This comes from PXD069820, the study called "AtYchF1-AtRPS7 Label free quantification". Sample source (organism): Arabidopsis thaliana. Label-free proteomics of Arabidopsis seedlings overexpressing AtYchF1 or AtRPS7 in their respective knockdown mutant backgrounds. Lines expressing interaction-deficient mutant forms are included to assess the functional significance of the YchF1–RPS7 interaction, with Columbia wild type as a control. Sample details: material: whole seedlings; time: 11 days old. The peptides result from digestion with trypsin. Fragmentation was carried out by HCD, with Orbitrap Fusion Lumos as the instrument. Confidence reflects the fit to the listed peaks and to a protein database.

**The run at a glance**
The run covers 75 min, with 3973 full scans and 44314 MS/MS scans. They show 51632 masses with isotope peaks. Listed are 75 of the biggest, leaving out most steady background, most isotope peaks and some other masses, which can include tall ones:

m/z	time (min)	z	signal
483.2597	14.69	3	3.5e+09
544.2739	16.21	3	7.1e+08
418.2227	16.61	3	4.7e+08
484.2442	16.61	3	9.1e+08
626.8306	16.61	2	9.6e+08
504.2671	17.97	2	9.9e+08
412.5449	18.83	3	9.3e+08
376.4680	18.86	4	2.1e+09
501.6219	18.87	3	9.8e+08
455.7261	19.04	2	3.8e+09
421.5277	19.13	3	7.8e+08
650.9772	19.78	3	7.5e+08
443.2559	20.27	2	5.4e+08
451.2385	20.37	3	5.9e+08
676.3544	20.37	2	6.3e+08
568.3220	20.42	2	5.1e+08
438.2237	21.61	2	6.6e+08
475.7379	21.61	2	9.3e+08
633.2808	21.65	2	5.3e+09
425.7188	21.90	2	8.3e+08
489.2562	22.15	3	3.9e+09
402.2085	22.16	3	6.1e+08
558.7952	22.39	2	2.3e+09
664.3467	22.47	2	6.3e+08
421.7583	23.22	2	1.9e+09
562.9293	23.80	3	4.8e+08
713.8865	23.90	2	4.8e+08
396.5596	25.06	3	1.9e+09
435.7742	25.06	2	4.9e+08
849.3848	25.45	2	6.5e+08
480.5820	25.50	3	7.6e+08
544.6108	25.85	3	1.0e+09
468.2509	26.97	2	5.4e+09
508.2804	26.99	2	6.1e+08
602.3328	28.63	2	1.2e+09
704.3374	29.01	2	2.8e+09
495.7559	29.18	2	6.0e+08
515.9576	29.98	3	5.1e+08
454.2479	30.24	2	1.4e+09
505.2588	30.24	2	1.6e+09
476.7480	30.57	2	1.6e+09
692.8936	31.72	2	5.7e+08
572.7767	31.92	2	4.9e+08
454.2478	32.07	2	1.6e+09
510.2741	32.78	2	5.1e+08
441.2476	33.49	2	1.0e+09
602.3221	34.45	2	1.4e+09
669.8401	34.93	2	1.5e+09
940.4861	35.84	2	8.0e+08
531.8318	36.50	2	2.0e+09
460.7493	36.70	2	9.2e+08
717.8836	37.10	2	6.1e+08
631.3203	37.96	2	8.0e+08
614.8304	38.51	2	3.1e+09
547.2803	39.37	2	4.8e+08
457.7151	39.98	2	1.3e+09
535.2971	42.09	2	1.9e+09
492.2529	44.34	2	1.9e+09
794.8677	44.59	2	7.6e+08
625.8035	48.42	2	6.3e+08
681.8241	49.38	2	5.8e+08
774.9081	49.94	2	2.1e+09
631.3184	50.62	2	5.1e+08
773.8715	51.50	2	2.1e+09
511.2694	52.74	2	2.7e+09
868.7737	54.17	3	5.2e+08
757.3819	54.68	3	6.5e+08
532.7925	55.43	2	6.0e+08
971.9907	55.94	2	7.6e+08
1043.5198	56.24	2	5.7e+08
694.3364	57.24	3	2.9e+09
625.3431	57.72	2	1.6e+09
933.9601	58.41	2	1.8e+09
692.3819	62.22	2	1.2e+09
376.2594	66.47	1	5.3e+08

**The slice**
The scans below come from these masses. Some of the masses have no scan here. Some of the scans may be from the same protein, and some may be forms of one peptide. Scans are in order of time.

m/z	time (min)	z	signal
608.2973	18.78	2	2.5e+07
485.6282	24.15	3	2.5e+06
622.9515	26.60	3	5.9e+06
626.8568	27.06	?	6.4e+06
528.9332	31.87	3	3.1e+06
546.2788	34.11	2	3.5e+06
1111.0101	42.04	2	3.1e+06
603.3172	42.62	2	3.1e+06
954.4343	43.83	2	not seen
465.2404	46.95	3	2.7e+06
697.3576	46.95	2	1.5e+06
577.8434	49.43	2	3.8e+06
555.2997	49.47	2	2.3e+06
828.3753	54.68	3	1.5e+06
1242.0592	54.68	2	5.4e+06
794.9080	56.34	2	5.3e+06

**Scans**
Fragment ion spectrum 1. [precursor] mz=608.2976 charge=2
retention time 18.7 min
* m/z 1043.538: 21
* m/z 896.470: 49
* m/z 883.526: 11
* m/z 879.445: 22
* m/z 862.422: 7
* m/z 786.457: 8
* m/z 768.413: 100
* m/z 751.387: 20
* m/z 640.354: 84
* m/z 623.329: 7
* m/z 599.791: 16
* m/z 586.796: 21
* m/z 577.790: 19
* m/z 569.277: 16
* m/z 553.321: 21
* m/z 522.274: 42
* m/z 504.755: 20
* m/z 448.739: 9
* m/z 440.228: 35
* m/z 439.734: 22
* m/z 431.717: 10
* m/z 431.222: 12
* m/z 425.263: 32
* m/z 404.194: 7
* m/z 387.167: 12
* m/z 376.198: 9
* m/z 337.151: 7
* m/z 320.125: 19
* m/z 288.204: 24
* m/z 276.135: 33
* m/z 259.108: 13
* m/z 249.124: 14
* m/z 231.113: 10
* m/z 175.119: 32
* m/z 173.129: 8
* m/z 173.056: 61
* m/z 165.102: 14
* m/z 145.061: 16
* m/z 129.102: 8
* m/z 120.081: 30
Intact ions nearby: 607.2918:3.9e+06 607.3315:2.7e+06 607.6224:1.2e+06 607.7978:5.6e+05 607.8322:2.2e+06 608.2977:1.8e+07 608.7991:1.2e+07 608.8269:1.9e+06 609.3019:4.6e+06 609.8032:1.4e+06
Peptide: [Carbamyl]-EFQQSQHLR 90%
Protein: 2S seed storage protein 3 (AT2S3, P15459) (or a close relative)
Peak identities: 175.119 = y1+ | 288.204 = y2+ | 425.263 = y3+ | 553.321 = y4+ | 640.354 = y5+ | 768.413 = y6+ | 896.470 = y7+ | 448.739 = y7++ | 1043.538 = y8+ | 522.274 = y8++ | 173.056 = b1+ | 320.125 = b2+ | 623.329 = y5-NH3+ | 751.387 = y6-NH3+ | 376.198 = y6-NH3++ | 879.445 = y7-NH3+ | 439.734 = y7-H2O++ | 440.228 = y7-NH3++ | 145.061 = a1+ | 599.791 = precursor-NH3++ | 276.135 = internal FQ | 404.194 = internal FQQ | 120.081 = immonium F

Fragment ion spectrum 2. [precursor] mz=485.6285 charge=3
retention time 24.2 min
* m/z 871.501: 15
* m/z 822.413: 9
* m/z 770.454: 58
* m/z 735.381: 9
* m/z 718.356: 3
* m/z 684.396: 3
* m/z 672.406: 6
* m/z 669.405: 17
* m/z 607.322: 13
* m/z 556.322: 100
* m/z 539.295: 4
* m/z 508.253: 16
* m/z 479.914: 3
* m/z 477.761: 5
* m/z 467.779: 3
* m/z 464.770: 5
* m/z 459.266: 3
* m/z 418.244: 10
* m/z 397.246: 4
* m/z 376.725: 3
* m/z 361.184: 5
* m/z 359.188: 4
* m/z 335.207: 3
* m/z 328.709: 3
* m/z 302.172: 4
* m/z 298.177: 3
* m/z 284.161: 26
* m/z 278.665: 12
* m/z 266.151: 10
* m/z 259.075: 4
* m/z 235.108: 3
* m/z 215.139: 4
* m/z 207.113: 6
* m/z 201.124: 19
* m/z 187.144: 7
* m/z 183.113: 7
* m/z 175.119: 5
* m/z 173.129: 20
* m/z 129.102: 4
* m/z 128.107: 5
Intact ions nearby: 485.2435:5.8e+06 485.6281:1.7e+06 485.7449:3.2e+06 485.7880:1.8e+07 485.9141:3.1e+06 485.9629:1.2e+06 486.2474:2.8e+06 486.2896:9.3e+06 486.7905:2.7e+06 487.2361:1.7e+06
Peptide: KKAENIVALLNNK 90%
Protein: Clathrin interactor EPSIN 1 (EPSIN1, Q8VY07)
Peak identities: 672.406 = y6+ | 129.102 = b2++ | 684.396 = b6+
Further peaks fit a co-eluting peptide: VTTLPNGLR, 2+, precursor 485.79. Ions: 175.119 = y1+ | 201.124 = b2+ | 302.172 = b3+ | 459.266 = y4+ | 556.322 = y5+ | 669.405 = y6+ | 770.454 = y7+ | 871.501 = y8+

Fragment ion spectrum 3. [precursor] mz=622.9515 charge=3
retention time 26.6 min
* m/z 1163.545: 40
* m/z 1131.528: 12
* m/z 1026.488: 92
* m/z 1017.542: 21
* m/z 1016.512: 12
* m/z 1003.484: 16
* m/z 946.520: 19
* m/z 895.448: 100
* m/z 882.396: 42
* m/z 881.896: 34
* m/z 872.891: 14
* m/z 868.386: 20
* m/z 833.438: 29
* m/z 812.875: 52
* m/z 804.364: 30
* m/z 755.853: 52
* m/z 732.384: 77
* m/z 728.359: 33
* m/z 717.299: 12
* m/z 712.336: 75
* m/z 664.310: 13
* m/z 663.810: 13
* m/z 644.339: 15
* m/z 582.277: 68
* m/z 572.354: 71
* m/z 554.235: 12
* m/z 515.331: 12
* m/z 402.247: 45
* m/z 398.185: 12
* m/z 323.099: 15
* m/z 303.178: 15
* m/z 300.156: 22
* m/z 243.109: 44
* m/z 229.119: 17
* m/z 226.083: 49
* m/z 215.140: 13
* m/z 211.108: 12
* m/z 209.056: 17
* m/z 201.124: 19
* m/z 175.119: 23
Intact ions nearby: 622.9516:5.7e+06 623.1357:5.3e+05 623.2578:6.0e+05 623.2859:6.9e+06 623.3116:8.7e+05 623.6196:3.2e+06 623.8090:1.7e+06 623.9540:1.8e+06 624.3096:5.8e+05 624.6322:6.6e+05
Peptide: NQNSPYHMYC[Carbamidomethyl]GIVQR 99%
Protein: NAD(P)H-quinone oxidoreductase subunit S, chloroplastic (ndhS, Q9T0A4)
Peak identities: 175.119 = y1+ | 303.178 = y2+ | 402.247 = y3+ | 515.331 = y4+ | 572.354 = y5+ | 732.384 = y6+ | 895.448 = y7+ | 1026.488 = y8+ | 1163.545 = y9+ | 582.277 = y9++ | 663.810 = y10++ | 712.336 = y11++ | 755.853 = y12++ | 812.875 = y13++ | 243.109 = b2+ | 804.364 = y13-NH3++ | 868.386 = y14-NH3++ | 226.083 = b2-NH3+ | 398.185 = internal PYH | 664.310 = y10++ isotope

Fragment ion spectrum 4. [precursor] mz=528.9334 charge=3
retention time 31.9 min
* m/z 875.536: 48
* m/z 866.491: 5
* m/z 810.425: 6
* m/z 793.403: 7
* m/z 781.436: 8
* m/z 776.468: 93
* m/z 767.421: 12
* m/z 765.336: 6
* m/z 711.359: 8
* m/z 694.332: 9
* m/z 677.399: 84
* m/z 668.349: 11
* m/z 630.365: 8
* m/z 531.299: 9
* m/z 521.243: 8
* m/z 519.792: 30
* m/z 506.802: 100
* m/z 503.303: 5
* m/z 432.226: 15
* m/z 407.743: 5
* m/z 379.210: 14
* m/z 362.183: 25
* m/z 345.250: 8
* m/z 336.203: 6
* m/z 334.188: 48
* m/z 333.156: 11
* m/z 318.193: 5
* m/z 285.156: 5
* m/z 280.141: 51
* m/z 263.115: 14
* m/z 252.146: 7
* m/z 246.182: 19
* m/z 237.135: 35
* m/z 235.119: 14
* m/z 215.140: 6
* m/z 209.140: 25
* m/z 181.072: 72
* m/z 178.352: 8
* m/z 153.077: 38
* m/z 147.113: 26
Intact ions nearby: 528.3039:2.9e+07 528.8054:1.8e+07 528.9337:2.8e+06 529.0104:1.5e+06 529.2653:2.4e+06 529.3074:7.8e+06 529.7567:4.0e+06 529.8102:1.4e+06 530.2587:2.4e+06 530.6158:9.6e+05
Peptide: SGSGLIEC[Carbamidomethyl]PVFPHGK 60%
Protein: Ribonuclease 1 (RNS1, P42813), if the peptide is right
Peak identities: 147.113 = y1+ | 781.436 = y7+ | 334.188 = y6-NH3++ | 668.349 = y12-H2O++

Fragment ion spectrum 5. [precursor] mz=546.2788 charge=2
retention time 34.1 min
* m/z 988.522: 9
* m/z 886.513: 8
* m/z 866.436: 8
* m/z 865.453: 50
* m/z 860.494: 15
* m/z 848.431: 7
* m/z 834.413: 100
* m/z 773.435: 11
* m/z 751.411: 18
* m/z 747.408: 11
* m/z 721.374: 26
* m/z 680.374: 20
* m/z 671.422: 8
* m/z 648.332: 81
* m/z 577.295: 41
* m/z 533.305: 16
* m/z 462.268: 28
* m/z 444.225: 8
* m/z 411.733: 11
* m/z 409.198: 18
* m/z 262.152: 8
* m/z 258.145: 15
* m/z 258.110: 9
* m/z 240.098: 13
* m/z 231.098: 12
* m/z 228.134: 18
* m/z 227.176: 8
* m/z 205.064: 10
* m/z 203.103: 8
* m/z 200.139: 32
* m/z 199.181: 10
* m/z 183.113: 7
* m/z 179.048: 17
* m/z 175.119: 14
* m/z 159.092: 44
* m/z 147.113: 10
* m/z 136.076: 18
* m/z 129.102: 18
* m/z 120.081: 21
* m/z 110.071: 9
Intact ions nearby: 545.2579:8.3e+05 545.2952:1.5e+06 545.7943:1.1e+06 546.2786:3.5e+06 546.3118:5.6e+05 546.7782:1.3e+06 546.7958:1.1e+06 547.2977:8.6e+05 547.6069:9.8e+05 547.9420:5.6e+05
Peptide: SGIWADSLSR 99%
Protein: Clathrin interactor EPSIN 1 (EPSIN1, Q8VY07)
Peak identities: 175.119 = y1+ | 262.152 = y2+ | 462.268 = y4+ | 577.295 = y5+ | 648.332 = y6+ | 834.413 = y7+ | 258.145 = b3+ | 444.225 = b4+ | 409.198 = y7-NH3++ | 159.092 = immonium W

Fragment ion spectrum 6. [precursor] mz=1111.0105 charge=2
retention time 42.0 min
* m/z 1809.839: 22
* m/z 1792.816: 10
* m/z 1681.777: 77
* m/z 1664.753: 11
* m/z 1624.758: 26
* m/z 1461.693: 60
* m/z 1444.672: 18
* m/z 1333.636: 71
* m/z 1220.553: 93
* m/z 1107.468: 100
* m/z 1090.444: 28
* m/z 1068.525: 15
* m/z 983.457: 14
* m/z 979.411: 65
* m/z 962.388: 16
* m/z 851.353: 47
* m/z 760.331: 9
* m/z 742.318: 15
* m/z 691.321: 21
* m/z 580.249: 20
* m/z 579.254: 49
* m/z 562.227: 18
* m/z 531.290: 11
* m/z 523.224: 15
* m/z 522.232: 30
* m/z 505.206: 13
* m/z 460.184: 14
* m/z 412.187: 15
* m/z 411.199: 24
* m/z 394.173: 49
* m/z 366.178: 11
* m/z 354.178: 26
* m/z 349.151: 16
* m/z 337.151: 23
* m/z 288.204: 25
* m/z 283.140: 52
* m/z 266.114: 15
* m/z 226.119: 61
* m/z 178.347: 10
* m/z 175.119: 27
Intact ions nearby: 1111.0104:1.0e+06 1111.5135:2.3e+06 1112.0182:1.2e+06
Peptide: EGPQQGYQLLQQC[Carbamidomethyl]C[Carbamidomethyl]NELR 99%
Protein: 2S seed storage protein 3 (AT2S3, P15459)
Peak identities: 175.119 = y1+ | 288.204 = y2+ | 531.290 = y4+ | 691.321 = y5+ | 851.353 = y6+ | 979.411 = y7+ | 1107.468 = y8+ | 1220.553 = y9+ | 1333.636 = y10+ | 1461.693 = y11+ | 1624.758 = y12+ | 1681.777 = y13+ | 1809.839 = y14+ | 412.187 = b4+ | 760.331 = b7+ | 962.388 = y7-NH3+ | 1090.444 = y8-NH3+ | 1444.672 = y11-NH3+ | 1664.753 = y13-NH3+ | 1792.816 = y14-NH3+ | 266.114 = b3-H2O+ | 394.173 = b4-H2O+ | 522.232 = b5-H2O+ | 579.254 = b6-H2O+ | 742.318 = b7-H2O+ | 983.457 = b9-H2O+ | 226.119 = internal PQ | 283.140 = internal GPQ | 349.151 = internal QGY | 354.178 = internal PQQ | 411.199 = internal GPQQ

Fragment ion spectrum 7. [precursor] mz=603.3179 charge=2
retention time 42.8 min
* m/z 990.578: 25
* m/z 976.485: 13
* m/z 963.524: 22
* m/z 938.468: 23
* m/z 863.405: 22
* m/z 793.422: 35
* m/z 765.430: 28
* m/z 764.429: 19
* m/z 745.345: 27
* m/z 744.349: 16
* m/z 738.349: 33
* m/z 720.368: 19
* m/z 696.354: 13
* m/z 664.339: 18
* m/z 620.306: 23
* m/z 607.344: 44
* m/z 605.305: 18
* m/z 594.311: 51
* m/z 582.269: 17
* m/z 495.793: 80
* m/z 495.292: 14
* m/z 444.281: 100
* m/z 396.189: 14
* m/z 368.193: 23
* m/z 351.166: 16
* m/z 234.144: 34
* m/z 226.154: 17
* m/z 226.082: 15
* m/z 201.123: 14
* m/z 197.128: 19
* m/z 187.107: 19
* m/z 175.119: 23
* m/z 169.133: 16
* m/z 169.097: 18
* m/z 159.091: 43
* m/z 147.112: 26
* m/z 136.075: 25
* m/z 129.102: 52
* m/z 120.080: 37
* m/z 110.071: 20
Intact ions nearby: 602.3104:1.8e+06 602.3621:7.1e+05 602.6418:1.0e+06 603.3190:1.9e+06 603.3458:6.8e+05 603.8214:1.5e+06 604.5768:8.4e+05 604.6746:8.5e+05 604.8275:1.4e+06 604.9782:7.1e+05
Peptide: QNGLWYPLSK 99%
Protein: NAD-dependent epimerase/dehydratase domain-containing protein (At5g58490, A0A178UP34)
Peak identities: 147.112 = y1+ | 234.144 = y2+ | 444.281 = y4+ | 607.344 = y5+ | 793.422 = y6+ | 963.524 = y8+ | 129.102 = y1-H2O+ | 226.082 = b2-NH3+ | 396.189 = b4-NH3+ | 582.269 = b5-NH3+ | 744.349 = b6-H2O+ | 594.311 = precursor-H2O++ | 201.123 = internal LS | 136.075 = immonium Y | 159.091 = immonium W

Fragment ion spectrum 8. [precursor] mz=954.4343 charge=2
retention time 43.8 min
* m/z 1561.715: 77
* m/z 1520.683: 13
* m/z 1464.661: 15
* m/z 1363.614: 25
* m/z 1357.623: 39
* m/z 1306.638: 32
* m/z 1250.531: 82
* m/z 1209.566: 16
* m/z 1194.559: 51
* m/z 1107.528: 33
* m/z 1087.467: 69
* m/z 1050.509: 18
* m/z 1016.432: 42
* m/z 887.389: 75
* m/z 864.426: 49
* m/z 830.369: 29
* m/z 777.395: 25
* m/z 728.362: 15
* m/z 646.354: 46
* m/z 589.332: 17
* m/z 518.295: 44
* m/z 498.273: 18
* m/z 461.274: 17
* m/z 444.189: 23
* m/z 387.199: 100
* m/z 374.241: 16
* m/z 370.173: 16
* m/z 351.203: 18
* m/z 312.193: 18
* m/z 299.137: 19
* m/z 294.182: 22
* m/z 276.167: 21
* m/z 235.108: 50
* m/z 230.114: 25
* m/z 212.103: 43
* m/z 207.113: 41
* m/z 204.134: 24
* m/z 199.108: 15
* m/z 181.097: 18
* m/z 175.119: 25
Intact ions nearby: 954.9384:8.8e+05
Peptide: ASAASYYSGWSMGAGSGLGK 99%
Protein: Clathrin interactor EPSIN 1 (EPSIN1, Q8VY07)
Peak identities: 204.134 = y2+ | 374.241 = y4+ | 461.274 = y5+ | 518.295 = y6+ | 589.332 = y7+ | 646.354 = y8+ | 777.395 = y9+ | 864.426 = y10+ | 1050.509 = y11+ | 1107.528 = y12+ | 1194.559 = y13+ | 1357.623 = y14+ | 1520.683 = y15+ | 230.114 = b3+ | 212.103 = b3-H2O+ | 370.173 = b5-H2O+
Further peaks fit a co-eluting peptide: AYLPTLYAEGPSGSDPDR, 2+, precursor 954.95. Ions: 175.119 = y1+ | 235.108 = b2+ | 387.199 = y3+ | 830.369 = y8+ | 887.389 = y9+ | 1016.432 = y10+ | 1087.467 = y11+ | 1250.531 = y12+ | 1363.614 = y13+ | 1464.661 = y14+ | 1561.715 = y15+

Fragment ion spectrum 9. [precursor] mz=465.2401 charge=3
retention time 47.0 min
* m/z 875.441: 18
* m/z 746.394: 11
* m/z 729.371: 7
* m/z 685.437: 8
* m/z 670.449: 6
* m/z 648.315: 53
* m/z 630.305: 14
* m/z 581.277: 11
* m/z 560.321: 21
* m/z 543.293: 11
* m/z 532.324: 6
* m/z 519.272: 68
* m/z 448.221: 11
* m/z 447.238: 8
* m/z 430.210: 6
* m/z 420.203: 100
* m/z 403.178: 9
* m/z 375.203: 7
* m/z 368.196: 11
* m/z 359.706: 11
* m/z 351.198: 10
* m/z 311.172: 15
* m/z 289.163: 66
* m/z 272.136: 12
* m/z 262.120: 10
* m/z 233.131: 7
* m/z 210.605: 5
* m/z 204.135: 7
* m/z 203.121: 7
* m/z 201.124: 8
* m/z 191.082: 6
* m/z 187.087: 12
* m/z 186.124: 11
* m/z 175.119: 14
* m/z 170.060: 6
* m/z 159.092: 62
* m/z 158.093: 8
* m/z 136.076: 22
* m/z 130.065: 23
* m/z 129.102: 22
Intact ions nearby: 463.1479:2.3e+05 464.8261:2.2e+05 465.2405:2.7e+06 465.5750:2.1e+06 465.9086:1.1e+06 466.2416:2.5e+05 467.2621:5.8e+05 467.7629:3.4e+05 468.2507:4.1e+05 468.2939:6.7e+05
Peptide: GKFNLWEVMGGR 98%
Protein: NAD(P)H-quinone oxidoreductase subunit S, chloroplastic (ndhS, Q9T0A4)
Peak identities: 175.119 = y1+ | 289.163 = y3+ | 420.203 = y4+ | 210.605 = y4++ | 519.272 = y5+ | 648.315 = y6+ | 186.124 = b2+ | 447.238 = b4+ | 560.321 = b5+ | 746.394 = b6+ | 875.441 = b7+ | 158.093 = y1-NH3+ | 272.136 = y3-NH3+ | 403.178 = y4-NH3+ | 630.305 = y6-H2O+ | 430.210 = b4-NH3+ | 543.293 = b5-NH3+ | 729.371 = b6-NH3+ | 532.324 = a5+ | 262.120 = internal FN | 375.203 = internal FNL | 159.092 = immonium W

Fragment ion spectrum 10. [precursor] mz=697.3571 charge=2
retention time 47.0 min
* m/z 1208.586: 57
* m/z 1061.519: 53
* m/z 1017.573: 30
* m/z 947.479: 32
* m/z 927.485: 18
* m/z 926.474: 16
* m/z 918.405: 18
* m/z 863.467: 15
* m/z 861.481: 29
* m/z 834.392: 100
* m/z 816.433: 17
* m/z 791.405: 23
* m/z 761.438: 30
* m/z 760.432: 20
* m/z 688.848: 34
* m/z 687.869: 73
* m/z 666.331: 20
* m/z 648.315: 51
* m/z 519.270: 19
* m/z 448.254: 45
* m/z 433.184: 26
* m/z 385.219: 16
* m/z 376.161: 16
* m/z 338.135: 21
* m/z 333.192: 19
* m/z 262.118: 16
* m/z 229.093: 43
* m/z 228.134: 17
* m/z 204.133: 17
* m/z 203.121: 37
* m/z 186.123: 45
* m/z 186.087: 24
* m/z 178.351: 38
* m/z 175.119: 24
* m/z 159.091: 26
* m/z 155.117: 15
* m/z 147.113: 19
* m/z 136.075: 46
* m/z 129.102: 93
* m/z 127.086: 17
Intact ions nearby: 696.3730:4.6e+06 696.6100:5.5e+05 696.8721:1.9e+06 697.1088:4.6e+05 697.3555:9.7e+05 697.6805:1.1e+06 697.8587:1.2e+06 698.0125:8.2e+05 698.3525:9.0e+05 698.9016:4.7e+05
The same neutral mass as scan 9, at another charge and at about the same time. Recurring here: scan 9's b2+, y1+, y5+ and y6+.
Peptide: GKFNLWEVMGGR 99%
Protein: NAD(P)H-quinone oxidoreductase subunit S, chloroplastic (ndhS, Q9T0A4)
Peak identities: 175.119 = y1+ | 519.270 = y5+ | 648.315 = y6+ | 834.392 = y7+ | 947.479 = y8+ | 1061.519 = y9+ | 1208.586 = y10+ | 186.123 = b2+ | 333.192 = b3+ | 688.848 = precursor-NH3++ | 159.091 = immonium W

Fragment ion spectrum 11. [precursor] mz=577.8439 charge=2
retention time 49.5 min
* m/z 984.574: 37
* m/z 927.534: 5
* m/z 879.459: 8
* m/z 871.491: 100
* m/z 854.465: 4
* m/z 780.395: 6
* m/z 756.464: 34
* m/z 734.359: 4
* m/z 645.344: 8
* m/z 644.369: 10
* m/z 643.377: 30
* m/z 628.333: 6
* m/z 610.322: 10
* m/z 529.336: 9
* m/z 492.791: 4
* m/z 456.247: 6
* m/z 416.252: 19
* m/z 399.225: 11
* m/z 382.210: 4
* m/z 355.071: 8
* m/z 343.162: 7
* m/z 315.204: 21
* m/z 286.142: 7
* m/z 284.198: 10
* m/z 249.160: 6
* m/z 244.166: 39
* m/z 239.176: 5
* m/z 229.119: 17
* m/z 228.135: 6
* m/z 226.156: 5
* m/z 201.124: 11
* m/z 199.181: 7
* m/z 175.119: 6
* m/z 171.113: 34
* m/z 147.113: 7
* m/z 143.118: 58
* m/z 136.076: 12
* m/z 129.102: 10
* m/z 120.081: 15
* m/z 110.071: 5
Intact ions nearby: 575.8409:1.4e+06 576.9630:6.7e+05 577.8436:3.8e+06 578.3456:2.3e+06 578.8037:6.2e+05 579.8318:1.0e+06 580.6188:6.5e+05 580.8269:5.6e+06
Peptide: GLIDLNITAPK 99%
Protein: Clathrin interactor EPSIN 1 (EPSIN1, Q8VY07)
Peak identities: 147.113 = y1+ | 244.166 = y2+ | 315.204 = y3+ | 416.252 = y4+ | 529.336 = y5+ | 643.377 = y6+ | 756.464 = y7+ | 871.491 = y8+ | 984.574 = y9+ | 492.791 = y9++ | 171.113 = b2+ | 284.198 = b3+ | 399.225 = b4+ | 129.102 = y1-H2O+ | 226.156 = y2-H2O+ | 854.465 = y8-NH3+ | 143.118 = a2+ | 201.124 = internal ID-CO | 228.135 = internal LN | 229.119 = internal ID | 343.162 = internal DLN | 456.247 = internal IDLN

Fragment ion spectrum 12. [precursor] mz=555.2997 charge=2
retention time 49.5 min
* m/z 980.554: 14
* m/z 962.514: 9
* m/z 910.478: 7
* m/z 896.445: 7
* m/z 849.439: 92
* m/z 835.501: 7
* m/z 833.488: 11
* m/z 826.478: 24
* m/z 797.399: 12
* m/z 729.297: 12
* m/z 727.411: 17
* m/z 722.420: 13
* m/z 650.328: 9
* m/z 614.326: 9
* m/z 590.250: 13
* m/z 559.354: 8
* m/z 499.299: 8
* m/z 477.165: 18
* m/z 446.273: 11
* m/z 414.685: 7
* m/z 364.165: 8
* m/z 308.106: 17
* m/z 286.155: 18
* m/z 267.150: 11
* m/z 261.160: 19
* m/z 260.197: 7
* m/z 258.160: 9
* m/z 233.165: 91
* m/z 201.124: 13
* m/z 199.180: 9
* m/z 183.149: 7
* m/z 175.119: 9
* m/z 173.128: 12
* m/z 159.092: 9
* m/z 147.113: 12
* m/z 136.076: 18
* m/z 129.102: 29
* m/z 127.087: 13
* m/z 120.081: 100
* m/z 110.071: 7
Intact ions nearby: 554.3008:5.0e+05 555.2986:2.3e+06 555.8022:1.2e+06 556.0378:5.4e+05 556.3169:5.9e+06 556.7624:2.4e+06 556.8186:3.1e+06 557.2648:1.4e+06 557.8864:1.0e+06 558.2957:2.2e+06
Peptide: FISMEEIIK 99%
Protein: NAD-dependent epimerase/dehydratase domain-containing protein (At5g58490, A0A178UP34)
Peak identities: 147.113 = y1+ | 260.197 = y2+ | 849.439 = y7+ | 962.514 = y8+ | 261.160 = b2+ | 129.102 = y1-H2O+ | 233.165 = a2+ | 173.128 = internal IS-CO | 201.124 = internal IS | 477.165 = internal SMEE | 120.081 = immonium F

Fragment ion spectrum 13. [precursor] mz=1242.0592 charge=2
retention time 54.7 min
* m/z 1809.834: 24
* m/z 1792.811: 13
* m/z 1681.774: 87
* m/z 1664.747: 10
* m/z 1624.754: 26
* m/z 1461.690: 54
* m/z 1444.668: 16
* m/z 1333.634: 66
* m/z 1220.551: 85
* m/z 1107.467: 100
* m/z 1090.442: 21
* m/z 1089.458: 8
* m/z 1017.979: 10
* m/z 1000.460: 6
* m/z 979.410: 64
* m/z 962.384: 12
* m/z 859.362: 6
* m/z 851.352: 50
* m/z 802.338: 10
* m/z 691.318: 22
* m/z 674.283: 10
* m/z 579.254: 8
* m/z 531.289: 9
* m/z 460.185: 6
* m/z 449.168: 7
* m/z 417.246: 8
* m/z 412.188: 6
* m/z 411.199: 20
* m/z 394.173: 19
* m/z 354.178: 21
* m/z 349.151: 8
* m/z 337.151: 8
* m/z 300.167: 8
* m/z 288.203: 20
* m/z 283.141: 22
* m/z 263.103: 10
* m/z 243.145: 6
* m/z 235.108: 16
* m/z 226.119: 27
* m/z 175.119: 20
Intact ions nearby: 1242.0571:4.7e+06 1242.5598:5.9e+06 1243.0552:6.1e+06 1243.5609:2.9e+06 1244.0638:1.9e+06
Against scan 6, the neutral mass is about 262.10 Da heavier. The peaks in common include scan 6's y7+, y8+, y9+, y10+, y11+, y12+, y13+ and y14+. Shifted by that mass: scan 6's b4+ to 674.283 (b6+ here).
Peptide: DFEGPQQGYQLLQQC[Carbamidomethyl]C[Carbamidomethyl]NELR 99%
Protein: 2S seed storage protein 3 (AT2S3, P15459)
Peak identities: 175.119 = y1+ | 288.203 = y2+ | 417.246 = y3+ | 531.289 = y4+ | 691.318 = y5+ | 851.352 = y6+ | 979.410 = y7+ | 1107.467 = y8+ | 1220.551 = y9+ | 1333.634 = y10+ | 1461.690 = y11+ | 1624.754 = y12+ | 1681.774 = y13+ | 1809.834 = y14+ | 1017.979 = y16++ | 263.103 = b2+ | 449.168 = b4+ | 674.283 = b6+ | 802.338 = b7+ | 859.362 = b8+ | 1792.811 = b15+ | 962.384 = y7-NH3+ | 1089.458 = y8-H2O+ | 1090.442 = y8-NH3+ | 1444.668 = y11-NH3+ | 1664.747 = y13-NH3+ | 235.108 = a2+ | 226.119 = internal PQ | 283.141 = internal GPQ | 349.151 = internal QGY | 354.178 = internal PQQ | 411.199 = internal GPQQ

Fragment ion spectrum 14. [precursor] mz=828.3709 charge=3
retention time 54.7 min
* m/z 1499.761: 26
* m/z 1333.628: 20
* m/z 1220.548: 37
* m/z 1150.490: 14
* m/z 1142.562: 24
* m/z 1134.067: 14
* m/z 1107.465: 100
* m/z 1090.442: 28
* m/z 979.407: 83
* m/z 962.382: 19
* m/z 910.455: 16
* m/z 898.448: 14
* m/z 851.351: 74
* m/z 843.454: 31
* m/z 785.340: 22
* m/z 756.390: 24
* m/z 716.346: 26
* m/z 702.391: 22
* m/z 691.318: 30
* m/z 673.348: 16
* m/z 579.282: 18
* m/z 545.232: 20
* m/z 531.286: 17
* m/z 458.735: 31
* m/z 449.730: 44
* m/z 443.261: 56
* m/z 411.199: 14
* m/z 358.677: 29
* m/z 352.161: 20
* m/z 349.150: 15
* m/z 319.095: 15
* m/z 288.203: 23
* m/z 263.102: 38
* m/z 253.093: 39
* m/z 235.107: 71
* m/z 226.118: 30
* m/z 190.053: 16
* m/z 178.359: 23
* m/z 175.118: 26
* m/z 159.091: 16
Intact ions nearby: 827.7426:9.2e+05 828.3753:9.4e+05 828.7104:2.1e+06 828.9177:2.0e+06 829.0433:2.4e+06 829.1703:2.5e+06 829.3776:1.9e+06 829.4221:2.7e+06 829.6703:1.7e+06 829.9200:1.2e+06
Same neutral mass as scan 13, at another charge and at about the same time. Recurring here: that scan's y2+, y4+, y5+, y6+, y7+, y8+, y9+ and y10+.
Peptide: DFEGPQQGYQLLQQC[Carbamidomethyl]C[Carbamidomethyl]NELR 90%
Protein: 2S seed storage protein 3 (AT2S3, P15459)
Peak identities: 175.118 = y1+ | 288.203 = y2+ | 531.286 = y4+ | 691.318 = y5+ | 851.351 = y6+ | 979.407 = y7+ | 1107.465 = y8+ | 1220.548 = y9+ | 1333.628 = y10+ | 263.102 = b2+ | 962.382 = y7-NH3+ | 1090.442 = y8-NH3+ | 545.232 = y8-H2O++ | 235.107 = a2+ | 226.118 = internal PQ | 349.150 = internal QGY | 411.199 = internal GPQQ

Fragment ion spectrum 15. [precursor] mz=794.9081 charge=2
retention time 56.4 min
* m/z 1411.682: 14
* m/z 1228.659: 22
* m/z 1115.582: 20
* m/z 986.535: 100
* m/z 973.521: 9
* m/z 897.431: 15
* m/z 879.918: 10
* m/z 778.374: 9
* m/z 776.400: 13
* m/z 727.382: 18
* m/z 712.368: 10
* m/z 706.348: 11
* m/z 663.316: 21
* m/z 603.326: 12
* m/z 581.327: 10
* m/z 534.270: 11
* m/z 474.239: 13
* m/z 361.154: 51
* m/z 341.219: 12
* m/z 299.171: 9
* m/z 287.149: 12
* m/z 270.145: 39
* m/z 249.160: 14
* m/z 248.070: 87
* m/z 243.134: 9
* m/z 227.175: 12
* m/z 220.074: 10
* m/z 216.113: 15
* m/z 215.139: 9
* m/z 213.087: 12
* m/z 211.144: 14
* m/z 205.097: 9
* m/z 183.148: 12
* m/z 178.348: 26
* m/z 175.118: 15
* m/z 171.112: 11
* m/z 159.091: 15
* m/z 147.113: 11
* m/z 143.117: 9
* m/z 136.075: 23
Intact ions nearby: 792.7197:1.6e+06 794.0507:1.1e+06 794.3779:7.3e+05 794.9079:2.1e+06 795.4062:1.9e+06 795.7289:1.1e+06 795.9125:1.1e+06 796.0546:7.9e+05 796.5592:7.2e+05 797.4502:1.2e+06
Peptide: SC[Carbamidomethyl]ILEPLIEQMQK 99%
Protein: NAD(P)H-quinone oxidoreductase subunit S, chloroplastic (ndhS, Q9T0A4)
Peak identities: 147.113 = y1+ | 534.270 = y4+ | 663.316 = y5+ | 776.400 = y6+ | 986.535 = y8+ | 1115.582 = y9+ | 1228.659 = y10+ | 248.070 = b2+ | 361.154 = b3+ | 474.239 = b4+ | 220.074 = a2+ | 183.148 = internal PL-CO | 211.144 = internal PL | 215.139 = internal LE-CO | 227.175 = internal IL | 243.134 = internal LE | 581.327 = internal PLIEQ | 712.368 = internal PLIEQM

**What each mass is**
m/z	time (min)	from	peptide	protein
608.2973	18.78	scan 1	[Carbamyl]-EFQQSQHLR	AT2S3 (or a close relative)
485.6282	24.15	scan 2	KKAENIVALLNNK	EPSIN1
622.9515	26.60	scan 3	NQNSPYHMYC[Carbamidomethyl]GIVQR	ndhS
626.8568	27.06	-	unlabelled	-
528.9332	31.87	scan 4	SGSGLIEC[Carbamidomethyl]PVFPHGK (uncertain)	RNS1, if the peptide is right
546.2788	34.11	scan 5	SGIWADSLSR	EPSIN1
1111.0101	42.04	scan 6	EGPQQGYQLLQQC[Carbamidomethyl]C[Carbamidomethyl]NELR	AT2S3
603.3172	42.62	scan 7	QNGLWYPLSK	NAD-dependent epimerase/dehydratase domain-containing protein (A0A178UP34)
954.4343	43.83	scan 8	ASAASYYSGWSMGAGSGLGK	EPSIN1
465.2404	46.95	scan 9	GKFNLWEVMGGR	ndhS
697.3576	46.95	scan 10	GKFNLWEVMGGR	ndhS
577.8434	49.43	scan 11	GLIDLNITAPK	EPSIN1
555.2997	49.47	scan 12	FISMEEIIK	NAD-dependent epimerase/dehydratase domain-containing protein (A0A178UP34)
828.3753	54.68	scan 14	DFEGPQQGYQLLQQC[Carbamidomethyl]C[Carbamidomethyl]NELR	AT2S3
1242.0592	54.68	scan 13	DFEGPQQGYQLLQQC[Carbamidomethyl]C[Carbamidomethyl]NELR	AT2S3
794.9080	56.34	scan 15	SC[Carbamidomethyl]ILEPLIEQMQK	ndhS

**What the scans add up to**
- Scans 1, 6, 13 and 14: 3 peptides of 2S seed storage protein 3 (AT2S3, P15459). These scans cover residues 48-56 and 81-100 of its 164 residues. 1 of the peptides could also come from a close relative.
- Scans 2, 5, 8 and 11: 4 peptides of Clathrin interactor EPSIN 1 (EPSIN1, Q8VY07). These scans cover residues 133-145, 459-479 and 500-519 of its 560 residues.
- Scans 3, 9, 10 and 15: 3 peptides of NAD(P)H-quinone oxidoreductase subunit S, chloroplastic (ndhS, Q9T0A4). These scans cover residues 51-62, 179-193 and 233-245 of its 250 residues.
- Scans 7 and 12: 2 peptides of NAD-dependent epimerase/dehydratase domain-containing protein (At5g58490, A0A178UP34). These scans cover residues 158-167 and 303-311 of its 324 residues.